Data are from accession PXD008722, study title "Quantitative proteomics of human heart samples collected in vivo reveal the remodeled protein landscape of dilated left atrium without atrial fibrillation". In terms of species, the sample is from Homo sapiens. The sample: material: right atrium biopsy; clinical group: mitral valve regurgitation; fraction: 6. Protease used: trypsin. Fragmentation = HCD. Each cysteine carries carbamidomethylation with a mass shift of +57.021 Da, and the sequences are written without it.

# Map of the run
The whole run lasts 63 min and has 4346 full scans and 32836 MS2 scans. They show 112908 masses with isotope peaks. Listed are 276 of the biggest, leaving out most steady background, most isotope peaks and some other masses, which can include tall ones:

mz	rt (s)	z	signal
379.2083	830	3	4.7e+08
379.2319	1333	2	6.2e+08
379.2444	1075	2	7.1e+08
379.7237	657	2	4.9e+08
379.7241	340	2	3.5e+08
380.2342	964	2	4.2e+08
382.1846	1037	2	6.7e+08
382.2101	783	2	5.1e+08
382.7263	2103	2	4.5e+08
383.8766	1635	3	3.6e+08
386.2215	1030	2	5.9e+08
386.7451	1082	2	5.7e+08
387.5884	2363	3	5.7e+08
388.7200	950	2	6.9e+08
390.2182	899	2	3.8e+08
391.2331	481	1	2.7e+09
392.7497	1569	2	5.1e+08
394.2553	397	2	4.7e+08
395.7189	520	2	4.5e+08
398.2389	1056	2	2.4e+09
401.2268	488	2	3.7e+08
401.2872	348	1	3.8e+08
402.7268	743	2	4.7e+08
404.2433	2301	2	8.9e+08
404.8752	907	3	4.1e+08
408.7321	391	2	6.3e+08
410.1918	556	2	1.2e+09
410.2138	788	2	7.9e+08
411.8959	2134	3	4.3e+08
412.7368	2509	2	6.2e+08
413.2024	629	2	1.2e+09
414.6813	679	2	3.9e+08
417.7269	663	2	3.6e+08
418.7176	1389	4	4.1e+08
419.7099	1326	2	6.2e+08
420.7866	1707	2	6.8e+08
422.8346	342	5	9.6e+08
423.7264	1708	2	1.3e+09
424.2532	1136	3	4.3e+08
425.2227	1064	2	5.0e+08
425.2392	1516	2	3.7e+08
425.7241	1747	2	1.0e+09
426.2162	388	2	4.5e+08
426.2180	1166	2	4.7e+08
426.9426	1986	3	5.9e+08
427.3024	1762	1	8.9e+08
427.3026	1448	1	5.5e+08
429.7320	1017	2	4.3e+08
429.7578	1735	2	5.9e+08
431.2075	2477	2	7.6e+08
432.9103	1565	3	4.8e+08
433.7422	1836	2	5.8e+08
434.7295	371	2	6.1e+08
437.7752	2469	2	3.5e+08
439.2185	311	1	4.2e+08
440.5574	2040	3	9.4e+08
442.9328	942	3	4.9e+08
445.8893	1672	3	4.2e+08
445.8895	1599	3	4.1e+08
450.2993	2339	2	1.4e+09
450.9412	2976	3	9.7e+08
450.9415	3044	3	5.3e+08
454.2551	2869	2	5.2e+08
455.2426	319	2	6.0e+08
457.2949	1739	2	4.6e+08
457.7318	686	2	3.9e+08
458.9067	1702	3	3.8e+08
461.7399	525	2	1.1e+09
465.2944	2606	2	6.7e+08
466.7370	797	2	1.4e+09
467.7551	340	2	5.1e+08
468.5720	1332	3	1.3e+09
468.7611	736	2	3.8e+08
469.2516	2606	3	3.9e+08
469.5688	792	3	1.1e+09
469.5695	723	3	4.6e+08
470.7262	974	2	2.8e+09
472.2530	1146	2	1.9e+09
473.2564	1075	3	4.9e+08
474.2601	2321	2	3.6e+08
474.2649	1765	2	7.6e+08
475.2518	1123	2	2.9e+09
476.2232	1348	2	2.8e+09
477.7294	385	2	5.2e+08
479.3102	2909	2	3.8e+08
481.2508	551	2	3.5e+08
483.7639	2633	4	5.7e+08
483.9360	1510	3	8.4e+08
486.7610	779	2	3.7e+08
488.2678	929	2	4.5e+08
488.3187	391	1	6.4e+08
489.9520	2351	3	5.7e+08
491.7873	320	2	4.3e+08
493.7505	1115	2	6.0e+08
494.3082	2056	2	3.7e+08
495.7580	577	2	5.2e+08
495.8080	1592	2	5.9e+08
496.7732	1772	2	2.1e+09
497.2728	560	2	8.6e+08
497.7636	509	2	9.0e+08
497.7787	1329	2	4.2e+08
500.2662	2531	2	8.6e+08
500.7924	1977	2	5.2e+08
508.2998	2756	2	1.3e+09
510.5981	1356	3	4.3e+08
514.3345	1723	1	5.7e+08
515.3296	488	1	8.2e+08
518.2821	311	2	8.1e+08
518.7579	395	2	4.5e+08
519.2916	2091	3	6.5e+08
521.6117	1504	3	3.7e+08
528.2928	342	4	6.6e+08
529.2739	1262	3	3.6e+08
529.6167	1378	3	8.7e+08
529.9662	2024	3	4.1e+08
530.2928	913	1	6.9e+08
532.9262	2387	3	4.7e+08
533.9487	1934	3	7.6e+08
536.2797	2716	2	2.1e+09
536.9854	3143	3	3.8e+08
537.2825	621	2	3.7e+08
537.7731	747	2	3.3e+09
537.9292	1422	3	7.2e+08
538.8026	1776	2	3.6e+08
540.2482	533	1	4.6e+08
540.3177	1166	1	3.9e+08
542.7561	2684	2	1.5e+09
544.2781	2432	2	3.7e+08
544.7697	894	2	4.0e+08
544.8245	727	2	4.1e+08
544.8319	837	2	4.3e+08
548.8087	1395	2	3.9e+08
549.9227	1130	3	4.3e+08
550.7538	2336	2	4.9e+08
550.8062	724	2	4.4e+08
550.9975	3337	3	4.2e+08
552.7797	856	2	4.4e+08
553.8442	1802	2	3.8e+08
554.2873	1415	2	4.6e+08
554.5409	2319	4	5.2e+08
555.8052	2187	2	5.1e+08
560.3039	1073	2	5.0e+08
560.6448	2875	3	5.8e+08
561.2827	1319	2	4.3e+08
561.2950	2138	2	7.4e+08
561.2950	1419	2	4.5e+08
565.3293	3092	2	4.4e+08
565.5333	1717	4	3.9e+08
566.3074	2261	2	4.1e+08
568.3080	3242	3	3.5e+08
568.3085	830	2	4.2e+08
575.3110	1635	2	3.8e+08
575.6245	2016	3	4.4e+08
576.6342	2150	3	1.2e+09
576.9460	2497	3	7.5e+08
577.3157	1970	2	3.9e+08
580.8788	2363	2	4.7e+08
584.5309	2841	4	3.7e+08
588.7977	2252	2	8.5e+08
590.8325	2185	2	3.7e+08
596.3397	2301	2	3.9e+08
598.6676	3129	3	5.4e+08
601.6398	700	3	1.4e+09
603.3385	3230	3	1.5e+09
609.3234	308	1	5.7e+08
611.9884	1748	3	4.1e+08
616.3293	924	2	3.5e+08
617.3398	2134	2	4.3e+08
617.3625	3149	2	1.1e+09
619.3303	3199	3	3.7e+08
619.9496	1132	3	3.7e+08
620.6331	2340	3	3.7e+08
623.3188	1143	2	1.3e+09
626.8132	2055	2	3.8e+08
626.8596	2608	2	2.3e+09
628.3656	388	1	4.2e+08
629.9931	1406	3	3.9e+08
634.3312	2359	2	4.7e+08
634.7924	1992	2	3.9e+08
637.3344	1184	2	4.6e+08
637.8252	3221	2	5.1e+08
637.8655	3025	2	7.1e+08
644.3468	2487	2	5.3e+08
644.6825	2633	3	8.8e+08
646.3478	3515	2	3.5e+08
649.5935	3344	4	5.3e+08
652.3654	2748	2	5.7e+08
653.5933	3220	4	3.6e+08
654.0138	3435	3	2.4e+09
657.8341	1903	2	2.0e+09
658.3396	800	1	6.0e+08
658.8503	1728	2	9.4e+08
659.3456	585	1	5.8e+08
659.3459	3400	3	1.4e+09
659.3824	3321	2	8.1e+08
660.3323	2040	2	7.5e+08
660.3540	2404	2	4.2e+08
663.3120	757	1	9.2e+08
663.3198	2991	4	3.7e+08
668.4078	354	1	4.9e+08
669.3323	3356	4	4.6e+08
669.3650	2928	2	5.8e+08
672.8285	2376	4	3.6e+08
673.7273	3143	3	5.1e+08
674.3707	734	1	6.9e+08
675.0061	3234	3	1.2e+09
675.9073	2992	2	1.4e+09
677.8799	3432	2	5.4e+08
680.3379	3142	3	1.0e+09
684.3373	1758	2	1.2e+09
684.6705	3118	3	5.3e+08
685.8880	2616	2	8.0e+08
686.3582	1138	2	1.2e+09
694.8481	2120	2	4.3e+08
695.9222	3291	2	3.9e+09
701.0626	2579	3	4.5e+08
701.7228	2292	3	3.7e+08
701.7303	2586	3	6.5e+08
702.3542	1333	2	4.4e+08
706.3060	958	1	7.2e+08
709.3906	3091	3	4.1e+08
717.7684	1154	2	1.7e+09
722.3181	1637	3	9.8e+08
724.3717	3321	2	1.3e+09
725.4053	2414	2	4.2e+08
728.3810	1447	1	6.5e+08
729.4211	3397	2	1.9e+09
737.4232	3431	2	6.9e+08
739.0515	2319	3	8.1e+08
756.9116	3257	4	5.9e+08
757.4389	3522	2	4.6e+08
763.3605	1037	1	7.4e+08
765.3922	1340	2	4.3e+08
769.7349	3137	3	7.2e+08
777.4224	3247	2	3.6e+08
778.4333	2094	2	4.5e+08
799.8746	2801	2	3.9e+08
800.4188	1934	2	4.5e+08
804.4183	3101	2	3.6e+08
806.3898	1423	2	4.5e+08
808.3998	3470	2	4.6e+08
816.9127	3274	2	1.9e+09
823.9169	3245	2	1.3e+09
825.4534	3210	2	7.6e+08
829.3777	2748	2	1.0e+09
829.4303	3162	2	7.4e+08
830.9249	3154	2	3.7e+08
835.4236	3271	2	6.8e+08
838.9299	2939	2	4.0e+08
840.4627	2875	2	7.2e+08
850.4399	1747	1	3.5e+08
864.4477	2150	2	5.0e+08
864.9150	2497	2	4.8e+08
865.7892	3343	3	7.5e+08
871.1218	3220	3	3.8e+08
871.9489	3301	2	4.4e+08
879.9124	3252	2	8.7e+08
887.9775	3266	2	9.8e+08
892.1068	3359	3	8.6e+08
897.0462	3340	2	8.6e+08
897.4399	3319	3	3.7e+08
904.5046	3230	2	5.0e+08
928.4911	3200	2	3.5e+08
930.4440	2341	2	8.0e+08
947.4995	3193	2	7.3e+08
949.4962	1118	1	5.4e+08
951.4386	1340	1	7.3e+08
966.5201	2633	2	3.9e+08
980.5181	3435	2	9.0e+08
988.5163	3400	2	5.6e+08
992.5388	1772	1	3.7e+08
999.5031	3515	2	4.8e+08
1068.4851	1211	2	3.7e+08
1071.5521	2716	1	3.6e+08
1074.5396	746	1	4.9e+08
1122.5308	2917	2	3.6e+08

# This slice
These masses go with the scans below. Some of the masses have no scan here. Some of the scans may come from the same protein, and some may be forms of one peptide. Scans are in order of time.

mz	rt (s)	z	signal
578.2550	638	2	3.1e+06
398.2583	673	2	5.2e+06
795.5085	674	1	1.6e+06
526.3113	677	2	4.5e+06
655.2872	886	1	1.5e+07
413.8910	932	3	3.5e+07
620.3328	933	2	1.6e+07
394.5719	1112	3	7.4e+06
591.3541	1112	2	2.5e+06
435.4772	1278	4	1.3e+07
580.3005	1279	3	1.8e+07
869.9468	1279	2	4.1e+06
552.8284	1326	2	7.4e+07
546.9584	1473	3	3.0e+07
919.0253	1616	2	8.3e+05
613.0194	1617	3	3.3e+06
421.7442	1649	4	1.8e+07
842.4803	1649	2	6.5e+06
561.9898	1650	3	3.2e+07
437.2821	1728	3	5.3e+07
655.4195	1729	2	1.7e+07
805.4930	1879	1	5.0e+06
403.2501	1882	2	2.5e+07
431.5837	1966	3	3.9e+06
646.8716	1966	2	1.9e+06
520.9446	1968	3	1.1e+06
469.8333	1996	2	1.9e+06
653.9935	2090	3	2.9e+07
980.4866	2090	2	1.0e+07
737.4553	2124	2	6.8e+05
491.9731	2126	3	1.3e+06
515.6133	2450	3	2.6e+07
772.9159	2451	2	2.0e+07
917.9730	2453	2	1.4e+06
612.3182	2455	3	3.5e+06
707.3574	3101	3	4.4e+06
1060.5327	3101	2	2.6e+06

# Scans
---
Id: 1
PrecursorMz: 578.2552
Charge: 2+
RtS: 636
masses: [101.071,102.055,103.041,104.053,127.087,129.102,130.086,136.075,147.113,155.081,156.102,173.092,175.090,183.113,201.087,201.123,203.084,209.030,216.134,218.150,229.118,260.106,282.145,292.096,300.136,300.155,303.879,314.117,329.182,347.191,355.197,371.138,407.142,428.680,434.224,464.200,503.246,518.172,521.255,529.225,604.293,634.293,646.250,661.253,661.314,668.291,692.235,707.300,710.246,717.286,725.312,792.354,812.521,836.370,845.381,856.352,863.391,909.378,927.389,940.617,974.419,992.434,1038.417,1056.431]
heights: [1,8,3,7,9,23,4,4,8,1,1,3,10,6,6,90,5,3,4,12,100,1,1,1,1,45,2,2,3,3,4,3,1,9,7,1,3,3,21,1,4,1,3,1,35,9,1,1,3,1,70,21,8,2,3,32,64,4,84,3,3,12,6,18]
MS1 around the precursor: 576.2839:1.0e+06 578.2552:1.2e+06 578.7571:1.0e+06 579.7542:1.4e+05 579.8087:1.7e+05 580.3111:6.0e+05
Putative peptide: VEAMGM[Oxidation]SSEAK, firm, 99%
Source protein: Titin (TTN, Q8WZ42)
Assigned peaks: 147.113 [y1 +K], 218.150 [y2 +A], 347.191 [y3 +E], 434.224 [y4 +S], 521.255 [y5 +S], 668.291 [y6 +M[Oxidation]], 725.312 [y7 +G], 856.352 [y8 +M], 428.680 [y8^2], 927.389 [y9 +A], 464.200 [y9^2], 1056.431 [y10 +E], 229.118 [b2 +VE], 300.155 [b3 +A], 129.102 [y1-H2O], 130.086 [y1-NH3], 329.182 [y3-H2O], 503.246 [y5-H2O], 604.293 [y6-CH4SO], 661.314 [y7-CH4SO], 707.300 [y7-H2O], 792.354 [y8-CH4SO], 863.391 [y9-CH4SO], 909.378 [y9-H2O], 992.434 [y10-CH4SO], 1038.417 [y10-H2O], 282.145 [b3-H2O], 201.123 [a2], 173.092 [internal EA-CO], 175.090 [internal AM-CO], 201.087 [internal EA], 203.084 [internal AM], 260.106 [internal AMG], 292.096 [internal GM[Oxidation]S], 407.142 [internal AMGM[Oxidation]], 102.055 [imm. E], 104.053 [imm. M]

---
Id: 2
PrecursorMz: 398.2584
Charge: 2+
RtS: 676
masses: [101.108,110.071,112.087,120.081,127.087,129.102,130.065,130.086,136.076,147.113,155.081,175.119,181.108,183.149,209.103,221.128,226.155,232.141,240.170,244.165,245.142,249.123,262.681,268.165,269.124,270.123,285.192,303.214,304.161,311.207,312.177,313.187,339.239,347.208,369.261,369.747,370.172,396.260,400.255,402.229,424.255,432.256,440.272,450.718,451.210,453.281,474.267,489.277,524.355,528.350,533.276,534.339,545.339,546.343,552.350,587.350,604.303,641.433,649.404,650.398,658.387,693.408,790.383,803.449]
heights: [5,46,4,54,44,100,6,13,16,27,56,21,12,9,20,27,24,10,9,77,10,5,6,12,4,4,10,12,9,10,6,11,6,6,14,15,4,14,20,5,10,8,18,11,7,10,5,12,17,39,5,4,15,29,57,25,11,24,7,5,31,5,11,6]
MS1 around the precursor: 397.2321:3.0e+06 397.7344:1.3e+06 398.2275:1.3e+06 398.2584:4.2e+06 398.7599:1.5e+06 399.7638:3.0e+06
Putative peptide: GPIKGVPK, firm, 99%
Source protein: Titin (TTN, Q8WZ42)
Assigned peaks: 147.113 [y1 +K], 244.165 [y2 +P], 400.255 [y4 +GV], 528.350 [y5 +K], 641.433 [y6 +I], 369.747 [y7^2 +P], 155.081 [b2 +GP], 268.165 [b3 +I], 396.260 [b4 +K], 453.281 [b5 +G], 552.350 [b6 +V], 649.404 [b7 +P], 129.102 [y1-H2O], 130.086 [y1-NH3], 226.155 [y2-H2O], 534.339 [b6-H2O], 127.087 [a2], 240.170 [a3], 524.355 [a6], 285.192 [internal KGV], 339.239 [internal PIK], 101.108 [imm. K]

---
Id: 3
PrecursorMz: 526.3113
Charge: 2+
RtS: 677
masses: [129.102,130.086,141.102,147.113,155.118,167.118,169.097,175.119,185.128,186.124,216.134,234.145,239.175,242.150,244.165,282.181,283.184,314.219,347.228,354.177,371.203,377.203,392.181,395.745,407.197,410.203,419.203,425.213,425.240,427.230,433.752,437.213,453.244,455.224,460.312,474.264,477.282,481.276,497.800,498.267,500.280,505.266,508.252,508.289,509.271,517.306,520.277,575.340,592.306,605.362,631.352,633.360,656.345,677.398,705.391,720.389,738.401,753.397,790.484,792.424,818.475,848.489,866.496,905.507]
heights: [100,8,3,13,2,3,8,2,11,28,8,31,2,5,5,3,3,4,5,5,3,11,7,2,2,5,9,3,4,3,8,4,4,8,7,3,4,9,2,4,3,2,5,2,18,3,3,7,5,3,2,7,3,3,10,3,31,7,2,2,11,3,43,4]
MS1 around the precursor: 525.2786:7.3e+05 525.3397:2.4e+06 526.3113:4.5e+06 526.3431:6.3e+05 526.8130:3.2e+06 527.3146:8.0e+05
Putative peptide: GKKYDIISK, firm, 99%
Source protein: Titin (TTN, Q8WZ42)
Assigned peaks: 147.113 [y1 +K], 234.145 [y2 +S], 347.228 [y3 +I], 460.312 [y4 +I], 575.340 [y5 +D], 738.401 [y6 +Y], 866.496 [y7 +K], 433.752 [y7^2], 497.800 [y8^2 +K], 186.124 [b2 +GK], 314.219 [b3 +K], 477.282 [b4 +Y], 592.306 [b5 +D], 705.391 [b6 +I], 818.475 [b7 +I], 905.507 [b8 +S], 129.102 [y1-H2O], 130.086 [y1-NH3], 216.134 [y2-H2O], 720.389 [y6-H2O], 848.489 [y7-H2O], 425.240 [y7-NH3^2], 169.097 [b2-NH3], 677.398 [a6], 790.484 [a7], 517.306 [precursor-H2O^2], 392.181 [internal YDI], 505.266 [internal YDII], 520.277 [internal KYDI]

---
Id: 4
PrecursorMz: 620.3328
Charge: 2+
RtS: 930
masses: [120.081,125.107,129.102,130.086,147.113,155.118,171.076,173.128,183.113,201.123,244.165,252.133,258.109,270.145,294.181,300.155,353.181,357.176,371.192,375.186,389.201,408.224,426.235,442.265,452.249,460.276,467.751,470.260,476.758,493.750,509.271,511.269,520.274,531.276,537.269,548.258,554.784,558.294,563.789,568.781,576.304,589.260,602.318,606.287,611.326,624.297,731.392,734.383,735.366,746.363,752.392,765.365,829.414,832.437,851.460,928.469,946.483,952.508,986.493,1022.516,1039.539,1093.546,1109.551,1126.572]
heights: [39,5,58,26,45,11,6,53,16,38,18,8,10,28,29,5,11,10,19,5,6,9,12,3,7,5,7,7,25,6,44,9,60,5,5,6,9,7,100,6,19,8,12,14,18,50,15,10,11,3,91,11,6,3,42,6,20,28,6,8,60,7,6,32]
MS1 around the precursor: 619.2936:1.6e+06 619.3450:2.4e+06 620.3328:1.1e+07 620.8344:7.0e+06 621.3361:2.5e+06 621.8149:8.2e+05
Putative peptide: LSSTVKDTNFK, firm, 99%
Source protein: Titin (TTN, Q8WZ42)
Assigned peaks: 147.113 [y1 +K], 294.181 [y2 +F], 408.224 [y3 +N], 509.271 [y4 +T], 624.297 [y5 +D], 752.392 [y6 +K], 851.460 [y7 +V], 426.235 [y7^2], 952.508 [y8 +T], 476.758 [y8^2], 1039.539 [y9 +S], 520.274 [y9^2], 1126.572 [y10 +S], 563.789 [y10^2], 201.123 [b2 +LS], 389.201 [b4 +ST], 731.392 [b7 +VKD], 832.437 [b8 +T], 946.483 [b9 +N], 1093.546 [b10 +F], 129.102 [y1-H2O], 130.086 [y1-NH3], 606.287 [y5-H2O], 734.383 [y6-H2O], 735.366 [y6-NH3], 467.751 [y8-H2O^2], 1022.516 [y9-NH3], 511.269 [y9-H2O^2], 1109.551 [y10-NH3], 554.784 [y10-H2O^2], 183.113 [b2-H2O], 270.145 [b3-H2O], 371.192 [b4-H2O], 470.260 [b5-H2O], 928.469 [b9-H2O], 173.128 [a2], 611.326 [precursor-H2O^2], 375.186 [internal SSTV], 120.081 [imm. F]

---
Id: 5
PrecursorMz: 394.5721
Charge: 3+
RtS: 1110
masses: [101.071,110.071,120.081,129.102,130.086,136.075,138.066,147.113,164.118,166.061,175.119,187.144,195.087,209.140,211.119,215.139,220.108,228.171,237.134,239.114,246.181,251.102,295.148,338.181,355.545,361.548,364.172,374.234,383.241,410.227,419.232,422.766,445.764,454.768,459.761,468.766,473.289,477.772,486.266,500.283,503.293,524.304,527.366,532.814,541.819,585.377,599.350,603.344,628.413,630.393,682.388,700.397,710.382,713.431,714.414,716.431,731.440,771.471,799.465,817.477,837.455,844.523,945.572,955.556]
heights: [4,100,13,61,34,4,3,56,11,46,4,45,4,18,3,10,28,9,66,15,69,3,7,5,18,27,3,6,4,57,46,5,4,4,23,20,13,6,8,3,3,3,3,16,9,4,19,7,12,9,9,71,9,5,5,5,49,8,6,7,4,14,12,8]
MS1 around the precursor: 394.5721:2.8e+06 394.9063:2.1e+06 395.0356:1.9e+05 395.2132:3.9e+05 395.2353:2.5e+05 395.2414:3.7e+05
Putative peptide: VHTLTLRDVK, firm, 99%
Source protein: Titin (TTN, Q8WZ42)
Assigned peaks: 147.113 [y1 +K], 246.181 [y2 +V], 630.393 [y5 +LRD], 731.440 [y6 +T], 844.523 [y7 +L], 422.766 [y7^2], 945.572 [y8 +T], 473.289 [y8^2], 541.819 [y9^2 +H], 361.548 [y9^3], 237.134 [b2 +VH], 338.181 [b3 +T], 468.766 [b8^2], 129.102 [y1-H2O], 130.086 [y1-NH3], 228.171 [y2-H2O], 500.283 [y4-NH3], 713.431 [y6-H2O], 714.414 [y6-NH3], 532.814 [y9-H2O^2], 459.761 [b8-H2O^2], 209.140 [a2], 187.144 [internal TL-CO], 211.119 [internal HT-CO], 215.139 [internal TL], 239.114 [internal HT], 486.266 [internal TLRD], 110.071 [imm. H]

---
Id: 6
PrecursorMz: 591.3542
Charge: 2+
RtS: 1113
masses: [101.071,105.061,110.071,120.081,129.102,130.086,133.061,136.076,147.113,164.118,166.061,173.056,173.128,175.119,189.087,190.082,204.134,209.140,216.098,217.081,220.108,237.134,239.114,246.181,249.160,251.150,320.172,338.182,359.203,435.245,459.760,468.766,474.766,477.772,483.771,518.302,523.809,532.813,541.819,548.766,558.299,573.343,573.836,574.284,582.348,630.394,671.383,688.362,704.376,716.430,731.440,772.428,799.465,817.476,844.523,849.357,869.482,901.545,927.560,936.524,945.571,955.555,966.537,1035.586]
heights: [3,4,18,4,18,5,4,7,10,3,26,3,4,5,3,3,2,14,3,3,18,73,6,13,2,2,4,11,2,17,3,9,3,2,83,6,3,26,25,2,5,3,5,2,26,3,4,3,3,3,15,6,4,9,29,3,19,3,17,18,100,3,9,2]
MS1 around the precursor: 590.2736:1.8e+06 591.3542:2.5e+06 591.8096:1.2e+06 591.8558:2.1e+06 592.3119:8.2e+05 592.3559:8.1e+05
Same neutral mass as scan 5, at another charge and at about the same time. The peaks in common include scan 5's b8^2, y1, y2, y5, y6, y7, y8 and y9^2.
Putative peptide: VHTLTLRDVK, firm, 99%
Source protein: Titin (TTN, Q8WZ42)
Assigned peaks: 147.113 [y1 +K], 246.181 [y2 +V], 630.394 [y5 +LRD], 731.440 [y6 +T], 844.523 [y7 +L], 945.571 [y8 +T], 541.819 [y9^2 +H], 237.134 [b2 +VH], 338.182 [b3 +T], 936.524 [b8], 468.766 [b8^2], 1035.586 [b9 +V], 518.302 [b9^2], 129.102 [y1-H2O], 130.086 [y1-NH3], 927.560 [y8-H2O], 532.813 [y9-H2O^2], 320.172 [b3-H2O], 459.760 [b8-H2O^2], 209.140 [a2], 582.348 [precursor-H2O^2], 239.114 [internal HT], 110.071 [imm. H]

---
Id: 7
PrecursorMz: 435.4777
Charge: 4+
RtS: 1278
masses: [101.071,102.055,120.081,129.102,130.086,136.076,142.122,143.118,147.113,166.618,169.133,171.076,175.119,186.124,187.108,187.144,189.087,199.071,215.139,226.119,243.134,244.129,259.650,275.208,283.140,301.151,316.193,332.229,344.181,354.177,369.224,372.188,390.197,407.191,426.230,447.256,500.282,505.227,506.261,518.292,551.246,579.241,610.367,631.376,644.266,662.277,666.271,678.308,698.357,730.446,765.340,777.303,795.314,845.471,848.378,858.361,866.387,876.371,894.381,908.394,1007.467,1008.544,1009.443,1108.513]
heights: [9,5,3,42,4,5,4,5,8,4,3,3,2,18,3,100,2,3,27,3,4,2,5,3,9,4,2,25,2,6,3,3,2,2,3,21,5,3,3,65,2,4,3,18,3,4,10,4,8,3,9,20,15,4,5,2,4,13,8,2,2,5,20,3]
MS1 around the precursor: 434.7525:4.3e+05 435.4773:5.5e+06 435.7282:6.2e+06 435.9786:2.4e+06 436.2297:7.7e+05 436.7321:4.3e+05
Putative peptide: TLESGDKYDVIADGKK, firm, 99%
Source protein: Titin (TTN, Q8WZ42)
Assigned peaks: 147.113 [y1 +K], 275.208 [y2 +K], 332.229 [y3 +G], 166.618 [y3^2], 447.256 [y4 +D], 518.292 [y5 +A], 259.650 [y5^2], 631.376 [y6 +I], 316.193 [y6^2], 730.446 [y7 +V], 845.471 [y8 +D], 1008.544 [y9 +Y], 698.357 [y13^2], 215.139 [b2 +TL], 344.181 [b3 +E], 1009.443 [b9], 505.227 [b9^2], 1108.513 [b10 +V], 129.102 [y1-H2O], 130.086 [y1-NH3], 500.282 [y5-H2O], 187.144 [a2], 186.124 [internal GK], 243.134 [internal LE], 244.129 [internal DK], 301.151 [internal GDK], 372.188 [internal ADGK], 407.191 [internal DKY], 506.261 [internal KYDV], 102.055 [imm. E], 136.076 [imm. Y]

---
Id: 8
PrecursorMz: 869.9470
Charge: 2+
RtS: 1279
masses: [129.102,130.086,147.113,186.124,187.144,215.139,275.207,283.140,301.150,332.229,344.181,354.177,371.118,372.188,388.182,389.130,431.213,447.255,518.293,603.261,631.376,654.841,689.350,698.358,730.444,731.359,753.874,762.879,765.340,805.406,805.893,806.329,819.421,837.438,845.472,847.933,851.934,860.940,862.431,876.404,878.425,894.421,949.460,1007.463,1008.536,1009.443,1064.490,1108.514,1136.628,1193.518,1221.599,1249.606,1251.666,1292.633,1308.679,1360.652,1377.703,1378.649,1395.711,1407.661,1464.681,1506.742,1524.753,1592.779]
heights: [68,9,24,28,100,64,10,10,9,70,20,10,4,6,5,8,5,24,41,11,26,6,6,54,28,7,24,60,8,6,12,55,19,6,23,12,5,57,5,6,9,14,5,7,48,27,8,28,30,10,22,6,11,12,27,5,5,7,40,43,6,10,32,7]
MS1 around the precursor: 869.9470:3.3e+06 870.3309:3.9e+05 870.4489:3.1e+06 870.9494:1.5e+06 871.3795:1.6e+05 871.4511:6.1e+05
Same neutral mass as scan 7, at another charge and at about the same time. The peaks in common include that scan's y3, y4, y5, y6, y7, y8, y9 and y13^2.
Putative peptide: TLESGDKYDVIADGKK, firm, 99%
Source protein: Titin (TTN, Q8WZ42)
Assigned peaks: 147.113 [y1 +K], 275.207 [y2 +K], 332.229 [y3 +G], 447.255 [y4 +D], 518.293 [y5 +A], 631.376 [y6 +I], 730.444 [y7 +V], 845.472 [y8 +D], 1008.536 [y9 +Y], 1136.628 [y10 +K], 1251.666 [y11 +D], 1308.679 [y12 +G], 654.841 [y12^2], 1395.711 [y13 +S], 698.358 [y13^2], 1524.753 [y14 +E], 762.879 [y14^2], 819.421 [y15^2 +L], 215.139 [b2 +TL], 344.181 [b3 +E], 431.213 [b4 +S], 603.261 [b6 +GD], 731.359 [b7 +K], 894.421 [b8 +Y], 1009.443 [b9 +D], 1108.514 [b10 +V], 1221.599 [b11 +I], 1292.633 [b12 +A], 1407.661 [b13 +D], 1464.681 [b14 +G], 1592.779 [b15 +K], 129.102 [y1-H2O], 130.086 [y1-NH3], 1377.703 [y13-H2O], 689.350 [y13-H2O^2], 1506.742 [y14-H2O], 753.874 [y14-H2O^2], 876.404 [b8-H2O], 187.144 [a2], 860.940 [precursor-H2O^2], 186.124 [internal GK], 301.150 [internal GDK], 372.188 [internal ADGK], 388.182 [internal SGDK], 389.130 [internal ESGD]

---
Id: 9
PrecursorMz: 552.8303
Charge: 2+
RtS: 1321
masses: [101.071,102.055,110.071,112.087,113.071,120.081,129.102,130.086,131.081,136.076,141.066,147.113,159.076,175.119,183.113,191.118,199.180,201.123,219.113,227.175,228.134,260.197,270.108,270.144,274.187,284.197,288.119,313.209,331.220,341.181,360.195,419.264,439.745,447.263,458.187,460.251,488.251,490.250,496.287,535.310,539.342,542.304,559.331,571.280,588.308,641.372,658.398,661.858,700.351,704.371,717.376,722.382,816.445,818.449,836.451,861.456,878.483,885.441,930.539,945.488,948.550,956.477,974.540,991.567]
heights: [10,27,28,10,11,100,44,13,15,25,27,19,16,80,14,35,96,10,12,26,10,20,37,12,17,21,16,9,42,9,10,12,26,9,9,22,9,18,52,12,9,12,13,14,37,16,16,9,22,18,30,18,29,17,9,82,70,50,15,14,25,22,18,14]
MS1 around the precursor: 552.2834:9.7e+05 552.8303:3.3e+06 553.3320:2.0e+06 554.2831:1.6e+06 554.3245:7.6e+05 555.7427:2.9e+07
Putative peptide: IIGYVVERR, firm, 99%
Source protein: Titin (TTN, Q8WZ42)
Assigned peaks: 175.119 [y1 +R], 331.220 [y2 +R], 559.331 [y4 +VE], 658.398 [y5 +V], 878.483 [y7 +GY], 439.745 [y7^2], 991.567 [y8 +I], 496.287 [y8^2], 227.175 [b2 +II], 284.197 [b3 +G], 447.263 [b4 +Y], 930.539 [b8], 313.209 [y2-H2O], 542.304 [y4-NH3], 641.372 [y5-NH3], 861.456 [y7-NH3], 974.540 [y8-NH3], 199.180 [a2], 419.264 [a4], 102.055 [imm. E], 112.087 [imm. R-NH3], 136.076 [imm. Y]

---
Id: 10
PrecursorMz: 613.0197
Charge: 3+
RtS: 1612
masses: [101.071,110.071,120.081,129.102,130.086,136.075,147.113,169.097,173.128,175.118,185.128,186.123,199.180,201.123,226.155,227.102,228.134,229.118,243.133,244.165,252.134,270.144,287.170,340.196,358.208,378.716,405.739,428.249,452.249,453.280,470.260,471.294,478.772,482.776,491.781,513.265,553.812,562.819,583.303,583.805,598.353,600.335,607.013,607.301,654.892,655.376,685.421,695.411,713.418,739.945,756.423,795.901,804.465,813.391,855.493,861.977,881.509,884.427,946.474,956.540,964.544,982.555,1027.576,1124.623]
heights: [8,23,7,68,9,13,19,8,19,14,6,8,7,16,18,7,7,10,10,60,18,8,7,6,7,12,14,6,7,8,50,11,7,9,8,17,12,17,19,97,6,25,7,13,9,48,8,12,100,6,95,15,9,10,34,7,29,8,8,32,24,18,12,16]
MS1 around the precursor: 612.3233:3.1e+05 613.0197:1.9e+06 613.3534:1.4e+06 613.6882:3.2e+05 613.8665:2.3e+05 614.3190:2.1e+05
Putative peptide: AGTKIELPATVTGKPEPK, firm, 99%
Source protein: Titin (TTN, Q8WZ42)
Assigned peaks: 147.113 [y1 +K], 244.165 [y2 +P], 470.260 [y4 +PE], 598.353 [y5 +K], 655.376 [y6 +G], 756.423 [y7 +T], 378.716 [y7^2], 855.493 [y8 +V], 428.249 [y8^2], 956.540 [y9 +T], 478.772 [y9^2], 1027.576 [y10 +A], 1124.623 [y11 +P], 562.819 [y11^2], 804.465 [y15^2], 358.208 [b4], 471.294 [b5 +I], 600.335 [b6 +E], 713.418 [b7 +L], 405.739 [b8^2 +P], 881.509 [b9 +A], 982.555 [b10 +T], 491.781 [b10^2], 129.102 [y1-H2O], 130.086 [y1-NH3], 226.155 [y2-H2O], 452.249 [y4-H2O], 553.812 [y11-H2O^2], 340.196 [b4-H2O], 453.280 [b5-H2O], 583.303 [b6-NH3], 695.411 [b7-H2O], 964.544 [b10-H2O], 482.776 [b10-H2O^2], 101.071 [a2], 685.421 [a7], 607.013 [precursor-H2O^3], 169.097 [internal PA], 173.128 [internal TV-CO], 186.123 [internal GK], 201.123 [internal TV], 227.102 [internal PE], 243.133 [internal IE], 252.134 [internal PAT-H2O], 270.144 [internal PAT], 287.170 [internal GTK]

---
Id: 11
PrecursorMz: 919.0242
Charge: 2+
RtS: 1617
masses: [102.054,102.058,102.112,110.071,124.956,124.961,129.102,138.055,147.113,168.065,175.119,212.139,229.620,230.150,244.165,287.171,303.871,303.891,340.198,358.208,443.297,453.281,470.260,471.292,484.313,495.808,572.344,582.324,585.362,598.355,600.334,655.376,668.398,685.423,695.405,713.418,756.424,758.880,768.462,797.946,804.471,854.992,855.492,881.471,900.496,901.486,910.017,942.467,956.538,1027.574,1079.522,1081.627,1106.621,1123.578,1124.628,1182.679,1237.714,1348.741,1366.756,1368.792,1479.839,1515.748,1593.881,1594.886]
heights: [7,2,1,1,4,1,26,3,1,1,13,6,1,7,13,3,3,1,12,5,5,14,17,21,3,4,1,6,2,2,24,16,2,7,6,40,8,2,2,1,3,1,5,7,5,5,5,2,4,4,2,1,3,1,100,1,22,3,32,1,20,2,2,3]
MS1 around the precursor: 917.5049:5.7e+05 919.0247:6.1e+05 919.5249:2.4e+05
Same neutral mass as scan 10, in a different charge state and at about the same time. The peaks in common include that scan's y5, y6, y7, y8, y9, y10, y11 and y15^2.
Putative peptide: AGTKIELPATVTGKPEPK, firm, 99%
Source protein: Titin (TTN, Q8WZ42)
Assigned peaks: 147.113 [y1 +K], 244.165 [y2 +P], 470.260 [y4 +PE], 598.355 [y5 +K], 655.376 [y6 +G], 756.424 [y7 +T], 855.492 [y8 +V], 956.538 [y9 +T], 1027.574 [y10 +A], 1124.628 [y11 +P], 1237.714 [y12 +L], 1366.756 [y13 +E], 1479.839 [y14 +I], 804.471 [y15^2 +K], 854.992 [y16^2 +T], 358.208 [b4], 471.292 [b5 +I], 600.334 [b6 +E], 713.418 [b7 +L], 1081.627 [b11], 1182.679 [b12 +T], 1593.881 [b16], 129.102 [y1-H2O], 1106.621 [y11-H2O], 1348.741 [y13-H2O], 340.198 [b4-H2O], 453.281 [b5-H2O], 582.324 [b6-H2O], 695.405 [b7-H2O], 443.297 [a5], 685.423 [a7], 910.017 [precursor-H2O^2], 212.139 [internal TK-H2O], 230.150 [internal TK], 287.171 [internal GTK], 484.313 [internal KIEL], 102.054 [imm. E], 1594.886 [b16 13C]

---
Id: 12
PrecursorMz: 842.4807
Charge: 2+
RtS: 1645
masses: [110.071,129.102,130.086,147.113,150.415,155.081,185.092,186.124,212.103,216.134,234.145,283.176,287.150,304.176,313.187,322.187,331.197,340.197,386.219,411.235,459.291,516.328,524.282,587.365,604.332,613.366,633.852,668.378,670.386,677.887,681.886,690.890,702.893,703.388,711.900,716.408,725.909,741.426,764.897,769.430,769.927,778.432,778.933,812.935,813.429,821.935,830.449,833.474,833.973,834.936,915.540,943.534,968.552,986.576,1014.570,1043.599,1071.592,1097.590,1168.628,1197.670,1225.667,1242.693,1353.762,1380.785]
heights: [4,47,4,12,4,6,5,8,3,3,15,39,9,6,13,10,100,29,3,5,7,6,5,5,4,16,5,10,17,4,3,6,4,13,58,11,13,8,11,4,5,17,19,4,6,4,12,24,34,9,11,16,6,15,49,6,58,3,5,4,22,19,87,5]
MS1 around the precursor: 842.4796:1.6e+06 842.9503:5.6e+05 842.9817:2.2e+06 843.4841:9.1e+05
Putative peptide: FRVLAENLAGPGKPSK, firm, 99%
Source protein: Titin (TTN, Q8WZ42)
Assigned peaks: 147.113 [y1 +K], 234.145 [y2 +S], 331.197 [y3 +P], 459.291 [y4 +K], 613.366 [y6 +PG], 670.386 [y7 +G], 741.426 [y8 +A], 968.552 [y10 +NL], 1097.590 [y11 +E], 1380.785 [y14 +VLA], 690.890 [y14^2], 304.176 [b2 +FR], 516.328 [b4 +VL], 587.365 [b5 +A], 716.408 [b6 +E], 830.449 [b7 +N], 943.534 [b8 +L], 1014.570 [b9 +A], 1071.592 [b10 +G], 1225.667 [b12 +PG], 1353.762 [b13 +K], 725.909 [b14^2 +P], 769.430 [b15^2 +S], 129.102 [y1-H2O], 130.086 [y1-NH3], 216.134 [y2-H2O], 313.187 [y3-H2O], 681.886 [y14-H2O^2], 287.150 [b2-NH3], 386.219 [b3-NH3], 813.429 [b7-NH3], 604.332 [b12-H2O^2], 668.378 [b13-H2O^2], 915.540 [a8], 986.576 [a9], 1043.599 [a10], 1197.670 [a12], 833.474 [precursor-H2O^2], 833.973 [precursor-NH3^2], 155.081 [internal GP], 185.092 [internal PS], 186.124 [internal GK], 212.103 [internal GPG], 283.176 [internal PGK], 340.197 [internal GPGK], 769.927 [b15^2 13C]

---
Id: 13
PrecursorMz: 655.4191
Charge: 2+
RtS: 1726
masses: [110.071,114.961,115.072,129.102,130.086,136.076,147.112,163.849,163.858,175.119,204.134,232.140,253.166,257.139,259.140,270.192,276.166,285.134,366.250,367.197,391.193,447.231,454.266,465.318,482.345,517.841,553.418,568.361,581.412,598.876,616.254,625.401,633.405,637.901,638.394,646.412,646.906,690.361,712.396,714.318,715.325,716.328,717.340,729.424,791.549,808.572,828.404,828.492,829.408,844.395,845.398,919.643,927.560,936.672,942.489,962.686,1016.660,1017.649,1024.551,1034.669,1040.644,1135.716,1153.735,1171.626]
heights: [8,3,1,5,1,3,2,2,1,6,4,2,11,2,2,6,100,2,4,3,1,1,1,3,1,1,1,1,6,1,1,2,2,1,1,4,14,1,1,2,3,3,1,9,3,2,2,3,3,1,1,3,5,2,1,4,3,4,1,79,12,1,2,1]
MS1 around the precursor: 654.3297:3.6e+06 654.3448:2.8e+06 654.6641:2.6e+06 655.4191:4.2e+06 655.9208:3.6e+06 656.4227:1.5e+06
Putative peptide: LRIVVPLKDTR, firm, 99%
Source protein: Titin (TTN, Q8WZ42)
Assigned peaks: 175.119 [y1 +R], 276.166 [y2 +T], 391.193 [y3 +D], 729.424 [y6 +PLK], 828.492 [y7 +V], 927.560 [y8 +V], 1040.644 [y9 +I], 598.876 [y10^2 +R], 270.192 [b2 +LR], 482.345 [b4 +IV], 581.412 [b5 +V], 791.549 [b7 +PL], 919.643 [b8 +K], 1034.669 [b9 +D], 517.841 [b9^2], 1135.716 [b10 +T], 568.361 [b10^2], 259.140 [y2-NH3], 712.396 [y6-NH3], 253.166 [b2-NH3], 366.250 [b3-NH3], 465.318 [b4-NH3], 1016.660 [b9-H2O], 1017.649 [b9-NH3], 553.418 [a5], 646.412 [precursor-H2O^2], 646.906 [precursor-NH3^2], 454.266 [internal PLKD]

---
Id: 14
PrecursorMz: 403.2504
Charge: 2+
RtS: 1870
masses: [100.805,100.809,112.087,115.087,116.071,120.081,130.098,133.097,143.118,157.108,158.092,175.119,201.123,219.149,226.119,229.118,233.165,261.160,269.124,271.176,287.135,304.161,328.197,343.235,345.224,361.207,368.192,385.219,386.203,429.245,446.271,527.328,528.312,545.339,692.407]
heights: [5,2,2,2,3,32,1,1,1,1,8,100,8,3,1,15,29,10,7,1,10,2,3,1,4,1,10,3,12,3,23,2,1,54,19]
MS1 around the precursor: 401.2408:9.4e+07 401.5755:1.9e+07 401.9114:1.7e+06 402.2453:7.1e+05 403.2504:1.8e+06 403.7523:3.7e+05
Putative peptide: LFVTGIR, firm, 99%
Source protein: Titin (TTN, Q8WZ42)
Assigned peaks: 175.119 [y1 +R], 345.224 [y3 +GI], 446.271 [y4 +T], 545.339 [y5 +V], 692.407 [y6 +F], 261.160 [b2 +LF], 157.108 [y1-H2O], 158.092 [y1-NH3], 271.176 [y2-NH3], 328.197 [y3-NH3], 429.245 [y4-NH3], 527.328 [y5-H2O], 528.312 [y5-NH3], 233.165 [a2], 201.123 [internal VT], 112.087 [imm. R-NH3], 120.081 [imm. F]

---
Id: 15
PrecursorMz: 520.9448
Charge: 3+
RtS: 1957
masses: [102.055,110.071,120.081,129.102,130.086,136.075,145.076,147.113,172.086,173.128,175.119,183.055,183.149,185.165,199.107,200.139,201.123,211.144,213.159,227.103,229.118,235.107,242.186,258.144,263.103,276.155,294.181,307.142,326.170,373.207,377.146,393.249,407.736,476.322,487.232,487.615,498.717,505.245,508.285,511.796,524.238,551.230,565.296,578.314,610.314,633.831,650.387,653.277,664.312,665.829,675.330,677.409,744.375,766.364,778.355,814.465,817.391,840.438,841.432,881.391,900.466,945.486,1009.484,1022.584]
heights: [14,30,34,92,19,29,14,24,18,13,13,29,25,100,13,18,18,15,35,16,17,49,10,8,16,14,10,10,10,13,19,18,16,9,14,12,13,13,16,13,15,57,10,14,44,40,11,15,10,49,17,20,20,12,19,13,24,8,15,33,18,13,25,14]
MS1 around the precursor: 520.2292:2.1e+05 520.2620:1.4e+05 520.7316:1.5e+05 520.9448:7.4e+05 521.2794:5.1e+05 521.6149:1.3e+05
Putative peptide: IVEPLKDIETM[Oxidation]EK, firm, 99%
Source protein: Titin (TTN, Q8WZ42)
Assigned peaks: 147.113 [y1 +K], 276.155 [y2 +E], 524.238 [y4 +TM[Oxidation]], 653.277 [y5 +E], 766.364 [y6 +I], 881.391 [y7 +D], 1009.484 [y8 +K], 505.245 [y8^2], 610.314 [y10^2 +PL], 213.159 [b2 +IV], 129.102 [y1-H2O], 130.086 [y1-NH3], 258.144 [y2-H2O], 817.391 [y7-CH4SO], 945.486 [y8-CH4SO], 578.314 [y10-CH4SO^2], 665.829 [y11-H2O^2], 185.165 [a2], 326.170 [internal VEP], 102.055 [imm. E]

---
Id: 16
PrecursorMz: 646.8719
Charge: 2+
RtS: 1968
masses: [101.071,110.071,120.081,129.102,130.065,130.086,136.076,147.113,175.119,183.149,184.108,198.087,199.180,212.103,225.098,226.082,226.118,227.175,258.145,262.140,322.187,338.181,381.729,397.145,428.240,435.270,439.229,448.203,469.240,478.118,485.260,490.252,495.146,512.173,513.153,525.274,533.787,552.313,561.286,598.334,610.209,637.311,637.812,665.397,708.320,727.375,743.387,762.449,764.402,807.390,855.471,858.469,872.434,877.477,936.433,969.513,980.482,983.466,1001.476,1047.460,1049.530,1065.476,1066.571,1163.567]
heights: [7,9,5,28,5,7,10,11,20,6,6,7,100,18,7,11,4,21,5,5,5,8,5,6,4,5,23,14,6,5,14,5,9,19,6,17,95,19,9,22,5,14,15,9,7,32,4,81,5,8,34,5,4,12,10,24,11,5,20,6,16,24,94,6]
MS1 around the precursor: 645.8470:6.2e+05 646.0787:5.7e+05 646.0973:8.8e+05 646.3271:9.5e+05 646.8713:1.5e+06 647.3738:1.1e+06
Putative peptide: LIPNKEYIFR, firm, 99%
Source protein: Titin (TTN, Q8WZ42)
Assigned peaks: 175.119 [y1 +R], 322.187 [y2 +F], 435.270 [y3 +I], 598.334 [y4 +Y], 727.375 [y5 +E], 855.471 [y6 +K], 428.240 [y6^2], 969.513 [y7 +N], 485.260 [y7^2], 1066.571 [y8 +P], 533.787 [y8^2], 227.175 [b2 +LI], 858.469 [b7], 1049.530 [y8-NH3], 525.274 [y8-NH3^2], 199.180 [a2], 184.108 [internal PN-CO], 212.103 [internal PN], 258.145 [internal KE], 469.240 [internal PNKE], 120.081 [imm. F], 136.076 [imm. Y]

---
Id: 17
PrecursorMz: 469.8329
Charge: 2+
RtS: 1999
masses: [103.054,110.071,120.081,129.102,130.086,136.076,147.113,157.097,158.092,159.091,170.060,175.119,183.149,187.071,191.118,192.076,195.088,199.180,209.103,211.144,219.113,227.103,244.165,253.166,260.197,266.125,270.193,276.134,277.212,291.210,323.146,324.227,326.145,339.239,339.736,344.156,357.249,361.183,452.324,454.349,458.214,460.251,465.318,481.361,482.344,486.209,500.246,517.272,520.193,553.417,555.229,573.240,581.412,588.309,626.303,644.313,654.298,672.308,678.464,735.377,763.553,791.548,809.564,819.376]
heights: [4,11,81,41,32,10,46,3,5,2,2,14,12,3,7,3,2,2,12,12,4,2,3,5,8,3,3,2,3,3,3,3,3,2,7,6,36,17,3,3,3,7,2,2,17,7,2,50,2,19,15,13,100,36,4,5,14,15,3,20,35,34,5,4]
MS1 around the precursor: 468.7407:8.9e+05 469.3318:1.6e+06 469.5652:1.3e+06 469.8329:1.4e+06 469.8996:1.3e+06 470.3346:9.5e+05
Putative peptide: LRIVVPLK isolated at M+1, firm, 98%
Source protein: Titin (TTN, Q8WZ42)
Assigned peaks: 147.113 [y1 +K], 260.197 [y2 +L], 357.249 [y3 +P], 270.193 [b2 +LR], 482.344 [b4 +IV], 581.412 [b5 +V], 291.210 [b5^2], 678.464 [b6 +P], 339.736 [b6^2], 791.548 [b7 +L], 129.102 [y1-H2O], 130.086 [y1-NH3], 339.239 [y3-H2O], 253.166 [b2-NH3], 465.318 [b4-NH3], 454.349 [a4], 553.417 [a5], 763.553 [a7]

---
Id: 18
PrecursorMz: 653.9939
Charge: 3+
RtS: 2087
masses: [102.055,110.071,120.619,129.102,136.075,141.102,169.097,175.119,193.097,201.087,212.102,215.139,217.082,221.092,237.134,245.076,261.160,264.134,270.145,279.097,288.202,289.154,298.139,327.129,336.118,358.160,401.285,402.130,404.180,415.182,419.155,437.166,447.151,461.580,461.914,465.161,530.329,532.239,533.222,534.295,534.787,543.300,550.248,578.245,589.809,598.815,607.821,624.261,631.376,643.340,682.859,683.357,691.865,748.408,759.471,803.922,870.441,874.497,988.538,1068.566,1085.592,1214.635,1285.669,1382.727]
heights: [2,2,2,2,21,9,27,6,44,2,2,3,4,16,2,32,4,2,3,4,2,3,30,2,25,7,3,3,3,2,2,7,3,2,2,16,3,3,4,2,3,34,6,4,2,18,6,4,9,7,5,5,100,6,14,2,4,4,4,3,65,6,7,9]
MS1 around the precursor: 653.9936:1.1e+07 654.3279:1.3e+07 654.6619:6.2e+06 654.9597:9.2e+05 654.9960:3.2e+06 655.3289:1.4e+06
Putative peptide: GYDEIPAEPNDKTEILR, firm, 99%
Source protein: Titin (TTN, Q8WZ42)
Assigned peaks: 175.119 [y1 +R], 288.202 [y2 +L], 401.285 [y3 +I], 530.329 [y4 +E], 631.376 [y5 +T], 759.471 [y6 +K], 874.497 [y7 +D], 988.538 [y8 +N], 1085.592 [y9 +P], 543.300 [y9^2], 1214.635 [y10 +E], 607.821 [y10^2], 1285.669 [y11 +A], 643.340 [y11^2], 1382.727 [y12 +P], 691.865 [y12^2], 748.408 [y13^2 +I], 870.441 [y15^2 +DE], 221.092 [b2 +GY], 336.118 [b3 +D], 465.161 [b4 +E], 578.245 [b5 +I], 1068.566 [y9-NH3], 534.295 [y9-H2O^2], 534.787 [y9-NH3^2], 598.815 [y10-H2O^2], 682.859 [y12-H2O^2], 683.357 [y12-NH3^2], 803.922 [y14-H2O^2], 447.151 [b4-H2O], 193.097 [a2], 437.166 [a4], 550.248 [a5], 141.102 [internal PA-CO], 169.097 [internal PA], 201.087 [internal AE], 212.102 [internal PN], 217.082 [internal DE-CO], 245.076 [internal DE], 279.097 [internal YD], 298.139 [internal PAE], 327.129 [internal PND], 358.160 [internal DEI], 624.261 [internal PAEPND], 102.055 [imm. E], 136.075 [imm. Y]

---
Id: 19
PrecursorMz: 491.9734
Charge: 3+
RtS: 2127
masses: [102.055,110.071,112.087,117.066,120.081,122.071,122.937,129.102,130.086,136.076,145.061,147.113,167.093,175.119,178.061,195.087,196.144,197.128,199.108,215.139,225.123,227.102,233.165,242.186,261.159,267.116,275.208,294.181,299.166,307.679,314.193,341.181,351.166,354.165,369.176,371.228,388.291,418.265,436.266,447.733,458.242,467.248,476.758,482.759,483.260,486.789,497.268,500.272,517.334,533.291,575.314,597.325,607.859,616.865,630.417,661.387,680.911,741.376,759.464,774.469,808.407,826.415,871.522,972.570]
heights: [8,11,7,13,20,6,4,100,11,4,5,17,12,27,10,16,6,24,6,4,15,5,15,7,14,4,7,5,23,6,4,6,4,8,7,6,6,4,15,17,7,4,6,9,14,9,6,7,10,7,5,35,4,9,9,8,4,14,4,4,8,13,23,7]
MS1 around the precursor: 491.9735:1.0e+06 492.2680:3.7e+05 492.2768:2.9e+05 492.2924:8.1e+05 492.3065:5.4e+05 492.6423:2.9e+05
Putative peptide: LKFLTPLKDVTAK, firm, 99%
Source protein: Titin (TTN, Q8WZ42)
Assigned peaks: 147.113 [y1 +K], 418.265 [y4 +VTA], 533.291 [y5 +D], 661.387 [y6 +K], 774.469 [y7 +L], 871.522 [y8 +P], 436.266 [y8^2], 972.570 [y9 +T], 486.789 [y9^2], 616.865 [y11^2 +FL], 680.911 [y12^2 +K], 242.186 [b2 +LK], 129.102 [y1-H2O], 130.086 [y1-NH3], 607.859 [y11-H2O^2], 120.081 [imm. F]

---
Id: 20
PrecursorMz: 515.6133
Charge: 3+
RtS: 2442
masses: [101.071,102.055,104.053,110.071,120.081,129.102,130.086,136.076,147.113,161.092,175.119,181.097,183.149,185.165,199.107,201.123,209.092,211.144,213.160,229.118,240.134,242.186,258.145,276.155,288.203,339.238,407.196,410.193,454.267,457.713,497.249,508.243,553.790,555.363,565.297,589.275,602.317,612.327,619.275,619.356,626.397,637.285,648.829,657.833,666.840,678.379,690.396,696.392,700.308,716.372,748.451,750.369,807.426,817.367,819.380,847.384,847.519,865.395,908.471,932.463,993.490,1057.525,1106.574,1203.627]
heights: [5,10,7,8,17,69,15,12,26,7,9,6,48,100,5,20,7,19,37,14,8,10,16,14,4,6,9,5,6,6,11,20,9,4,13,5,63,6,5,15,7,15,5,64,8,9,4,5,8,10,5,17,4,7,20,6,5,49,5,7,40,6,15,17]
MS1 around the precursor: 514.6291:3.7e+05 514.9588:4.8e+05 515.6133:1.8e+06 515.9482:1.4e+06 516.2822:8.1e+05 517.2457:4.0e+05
Compared with scan 15, the neutral mass is about 15.99 Da lighter. Shared peaks include that scan's b2, y1 and y2. Moved by the same mass: scan 15's y4 to 508.243, y5 to 637.285, y6 to 750.369, y7 to 865.395, y8 to 993.490.
Putative peptide: IVEPLKDIETMEK, firm, 99%
Source protein: Titin (TTN, Q8WZ42)
Assigned peaks: 147.113 [y1 +K], 276.155 [y2 +E], 407.196 [y3 +M], 508.243 [y4 +T], 637.285 [y5 +E], 750.369 [y6 +I], 865.395 [y7 +D], 993.490 [y8 +K], 497.249 [y8^2], 1106.574 [y9 +L], 553.790 [y9^2], 1203.627 [y10 +P], 602.317 [y10^2], 666.840 [y11^2 +E], 716.372 [y12^2 +V], 213.160 [b2 +IV], 129.102 [y1-H2O], 130.086 [y1-NH3], 258.145 [y2-H2O], 619.275 [y5-H2O], 847.384 [y7-H2O], 657.833 [y11-H2O^2], 185.165 [a2], 183.149 [internal PL-CO], 201.123 [internal VE-CO], 211.144 [internal PL], 229.118 [internal VE], 242.186 [internal LK], 339.238 [internal PLK], 454.267 [internal PLKD], 696.392 [internal PLKDIE], 102.055 [imm. E], 104.053 [imm. M]

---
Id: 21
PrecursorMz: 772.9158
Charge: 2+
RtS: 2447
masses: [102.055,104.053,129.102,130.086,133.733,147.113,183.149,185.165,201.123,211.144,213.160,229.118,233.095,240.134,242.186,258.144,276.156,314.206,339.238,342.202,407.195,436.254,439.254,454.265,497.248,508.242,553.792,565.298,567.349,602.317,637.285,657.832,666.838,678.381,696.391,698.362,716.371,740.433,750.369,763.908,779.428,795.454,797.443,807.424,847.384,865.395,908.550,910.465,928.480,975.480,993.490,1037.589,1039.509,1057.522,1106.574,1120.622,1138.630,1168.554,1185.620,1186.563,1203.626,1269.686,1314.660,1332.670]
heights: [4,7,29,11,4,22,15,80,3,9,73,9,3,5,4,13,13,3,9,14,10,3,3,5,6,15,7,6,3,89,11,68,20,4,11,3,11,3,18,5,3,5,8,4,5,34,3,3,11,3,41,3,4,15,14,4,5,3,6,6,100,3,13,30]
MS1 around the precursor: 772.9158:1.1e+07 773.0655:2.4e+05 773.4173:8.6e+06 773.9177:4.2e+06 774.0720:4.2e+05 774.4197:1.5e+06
Same neutral mass as scan 20, in a different charge state and at about the same time. Shared peaks include that scan's y8, y8^2, y9, y9^2, y10, y10^2, y11^2 and y12^2.
Putative peptide: IVEPLKDIETMEK, firm, 99%
Source protein: Titin (TTN, Q8WZ42)
Assigned peaks: 147.113 [y1 +K], 276.156 [y2 +E], 407.195 [y3 +M], 508.242 [y4 +T], 637.285 [y5 +E], 750.369 [y6 +I], 865.395 [y7 +D], 993.490 [y8 +K], 497.248 [y8^2], 1106.574 [y9 +L], 553.792 [y9^2], 1203.626 [y10 +P], 602.317 [y10^2], 1332.670 [y11 +E], 666.838 [y11^2], 716.371 [y12^2 +V], 213.160 [b2 +IV], 342.202 [b3 +E], 439.254 [b4 +P], 795.454 [b7 +LKD], 908.550 [b8 +I], 1037.589 [b9 +E], 1138.630 [b10 +T], 129.102 [y1-H2O], 130.086 [y1-NH3], 258.144 [y2-H2O], 847.384 [y7-H2O], 975.480 [y8-H2O], 1185.620 [y10-H2O], 1314.660 [y11-H2O], 657.832 [y11-H2O^2], 1120.622 [b10-H2O], 185.165 [a2], 314.206 [a3], 763.908 [precursor-H2O^2], 183.149 [internal PL-CO], 201.123 [internal VE-CO], 211.144 [internal PL], 229.118 [internal VE], 233.095 [internal TM], 242.186 [internal LK], 339.238 [internal PLK], 454.265 [internal PLKD], 567.349 [internal PLKDI], 696.391 [internal PLKDIE], 102.055 [imm. E], 104.053 [imm. M]

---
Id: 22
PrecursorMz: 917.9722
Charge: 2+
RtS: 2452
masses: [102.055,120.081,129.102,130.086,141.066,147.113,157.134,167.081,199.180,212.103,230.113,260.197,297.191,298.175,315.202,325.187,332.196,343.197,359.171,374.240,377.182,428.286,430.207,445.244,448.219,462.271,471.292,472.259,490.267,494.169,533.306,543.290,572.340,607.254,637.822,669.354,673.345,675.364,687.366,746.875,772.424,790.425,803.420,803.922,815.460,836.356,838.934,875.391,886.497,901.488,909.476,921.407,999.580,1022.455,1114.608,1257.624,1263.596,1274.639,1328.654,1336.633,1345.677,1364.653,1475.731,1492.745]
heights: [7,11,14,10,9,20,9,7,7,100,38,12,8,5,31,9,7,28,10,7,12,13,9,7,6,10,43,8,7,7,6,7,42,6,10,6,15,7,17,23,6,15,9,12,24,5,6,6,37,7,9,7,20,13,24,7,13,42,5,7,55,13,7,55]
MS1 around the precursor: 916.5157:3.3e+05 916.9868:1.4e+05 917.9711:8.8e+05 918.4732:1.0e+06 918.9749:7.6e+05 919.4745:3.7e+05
Putative peptide: GTAIFACDIAKDTPNIK, firm, 99%
Source protein: Titin (TTN, Q8WZ42)
Assigned peaks: 147.113 [y1 +K], 260.197 [y2 +I], 374.240 [y3 +N], 471.292 [y4 +P], 572.340 [y5 +T], 687.366 [y6 +D], 815.460 [y7 +K], 886.497 [y8 +A], 999.580 [y9 +I], 1114.608 [y10 +D], 1274.639 [y11 +C], 637.822 [y11^2], 1345.677 [y12 +A], 673.345 [y12^2], 1492.745 [y13 +F], 746.875 [y13^2], 803.420 [y14^2 +I], 838.934 [y15^2 +A], 230.113 [b3 +GTA], 343.197 [b4 +I], 490.267 [b5 +F], 836.356 [b8 +ACD], 1263.596 [b12], 1364.653 [b13 +T], 129.102 [y1-H2O], 130.086 [y1-NH3], 669.354 [y6-H2O], 1257.624 [y11-NH3], 1328.654 [y12-NH3], 1475.731 [y13-NH3], 141.066 [b2-H2O], 212.103 [b3-H2O], 325.187 [b4-H2O], 472.259 [b5-H2O], 543.290 [b6-H2O], 315.202 [a4], 462.271 [a5], 332.196 [internal AIF], 494.169 [internal FACD], 120.081 [imm. F], 803.922 [y14^2 13C]

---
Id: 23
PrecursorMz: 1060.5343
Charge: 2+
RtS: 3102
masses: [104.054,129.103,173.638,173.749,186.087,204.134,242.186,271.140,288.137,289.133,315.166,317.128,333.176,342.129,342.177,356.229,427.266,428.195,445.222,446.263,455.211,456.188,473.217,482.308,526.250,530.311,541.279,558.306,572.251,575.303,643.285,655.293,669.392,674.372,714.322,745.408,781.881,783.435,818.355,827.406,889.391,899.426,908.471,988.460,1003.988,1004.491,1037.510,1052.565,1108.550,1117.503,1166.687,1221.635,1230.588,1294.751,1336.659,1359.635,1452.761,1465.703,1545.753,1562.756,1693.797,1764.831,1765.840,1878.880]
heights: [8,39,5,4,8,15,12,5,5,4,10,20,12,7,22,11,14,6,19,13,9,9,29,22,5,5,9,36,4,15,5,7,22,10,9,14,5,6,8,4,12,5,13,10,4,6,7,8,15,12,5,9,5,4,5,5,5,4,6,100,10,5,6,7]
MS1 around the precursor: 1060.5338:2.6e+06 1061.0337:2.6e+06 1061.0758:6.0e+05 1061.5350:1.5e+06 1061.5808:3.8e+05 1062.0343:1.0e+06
Putative peptide: IKNAMPEDIAEYAVEIEGK, firm, 99%
Source protein: Titin (TTN, Q8WZ42)
Assigned peaks: 204.134 [y2 +GK], 333.176 [y3 +E], 446.263 [y4 +I], 575.303 [y5 +E], 674.372 [y6 +V], 745.408 [y7 +A], 908.471 [y8 +Y], 1037.510 [y9 +E], 1108.550 [y10 +A], 1221.635 [y11 +I], 1336.659 [y12 +D], 1465.703 [y13 +E], 1562.756 [y14 +P], 781.881 [y14^2], 1693.797 [y15 +M], 1764.831 [y16 +A], 1878.880 [y17 +N], 1003.988 [y18^2 +K], 242.186 [b2 +IK], 356.229 [b3 +N], 427.266 [b4 +A], 558.306 [b5 +M], 899.426 [b8 +PED], 1545.753 [b14], 129.103 [y1-H2O], 315.166 [y3-H2O], 541.279 [b5-NH3], 530.311 [a5], 186.087 [internal NA], 317.128 [internal NAM], 342.129 [internal PED], 445.222 [internal KNAM], 455.211 [internal PEDI], 526.250 [internal PEDIA], 655.293 [internal PEDIAE], 104.054 [imm. M], 1004.491 [y18^2 13C], 1765.840 [y16 13C]

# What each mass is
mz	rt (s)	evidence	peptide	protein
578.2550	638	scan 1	VEAMGM[Oxidation]SSEAK	TTN
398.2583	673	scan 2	GPIKGVPK	TTN
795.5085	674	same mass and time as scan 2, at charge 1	GPIKGVPK	TTN
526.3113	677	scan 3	GKKYDIISK	TTN
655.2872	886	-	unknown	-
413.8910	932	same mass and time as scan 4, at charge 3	LSSTVKDTNFK	TTN
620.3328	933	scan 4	LSSTVKDTNFK	TTN
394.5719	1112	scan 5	VHTLTLRDVK	TTN
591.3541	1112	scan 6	VHTLTLRDVK	TTN
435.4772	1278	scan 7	TLESGDKYDVIADGKK	TTN
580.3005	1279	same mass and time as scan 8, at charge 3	TLESGDKYDVIADGKK	TTN
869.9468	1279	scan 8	TLESGDKYDVIADGKK	TTN
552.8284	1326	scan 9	IIGYVVERR	TTN
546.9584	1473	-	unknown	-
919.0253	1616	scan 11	AGTKIELPATVTGKPEPK	TTN
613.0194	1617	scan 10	AGTKIELPATVTGKPEPK	TTN
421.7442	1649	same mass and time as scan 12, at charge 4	FRVLAENLAGPGKPSK	TTN
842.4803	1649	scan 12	FRVLAENLAGPGKPSK	TTN
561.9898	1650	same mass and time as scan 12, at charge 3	FRVLAENLAGPGKPSK	TTN
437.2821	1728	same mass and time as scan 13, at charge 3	LRIVVPLKDTR	TTN
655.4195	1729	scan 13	LRIVVPLKDTR	TTN
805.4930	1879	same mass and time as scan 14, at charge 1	LFVTGIR	TTN
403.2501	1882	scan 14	LFVTGIR	TTN
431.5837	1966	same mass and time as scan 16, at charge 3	LIPNKEYIFR	TTN
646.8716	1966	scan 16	LIPNKEYIFR	TTN
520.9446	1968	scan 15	IVEPLKDIETM[Oxidation]EK	TTN
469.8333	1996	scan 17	LRIVVPLK isolated at M+1	TTN
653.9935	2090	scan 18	GYDEIPAEPNDKTEILR	TTN
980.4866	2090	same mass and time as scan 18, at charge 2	GYDEIPAEPNDKTEILR	TTN
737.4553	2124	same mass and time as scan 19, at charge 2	LKFLTPLKDVTAK	TTN
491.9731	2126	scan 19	LKFLTPLKDVTAK	TTN
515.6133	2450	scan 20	IVEPLKDIETMEK	TTN
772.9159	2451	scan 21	IVEPLKDIETMEK	TTN
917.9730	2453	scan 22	GTAIFACDIAKDTPNIK	TTN
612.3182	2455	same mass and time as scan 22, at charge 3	GTAIFACDIAKDTPNIK	TTN
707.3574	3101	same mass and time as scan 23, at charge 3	IKNAMPEDIAEYAVEIEGK	TTN
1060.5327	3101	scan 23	IKNAMPEDIAEYAVEIEGK	TTN

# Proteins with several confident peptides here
- Scans 1, 2, 3, 4, 5, 6, 7, 8, 9, 10, 11, 12, 13, 14, 15, 16, 17, 18, 19, 20, 21, 22 and 23: 18 peptides of Titin (TTN, Q8WZ42). These scans cover residues 11998-12005, 12248-12264, 12268-12284, 12293-12311, 12494-12500, 12856-12868, 12927-12937, 13176-13185, 13343-13351, 13517-13532, 13567-13577, 13663-13675, 14048-14056, 14631-14648, 14760-14770, 14774-14783 and 14882-14897 of its 34350 residues.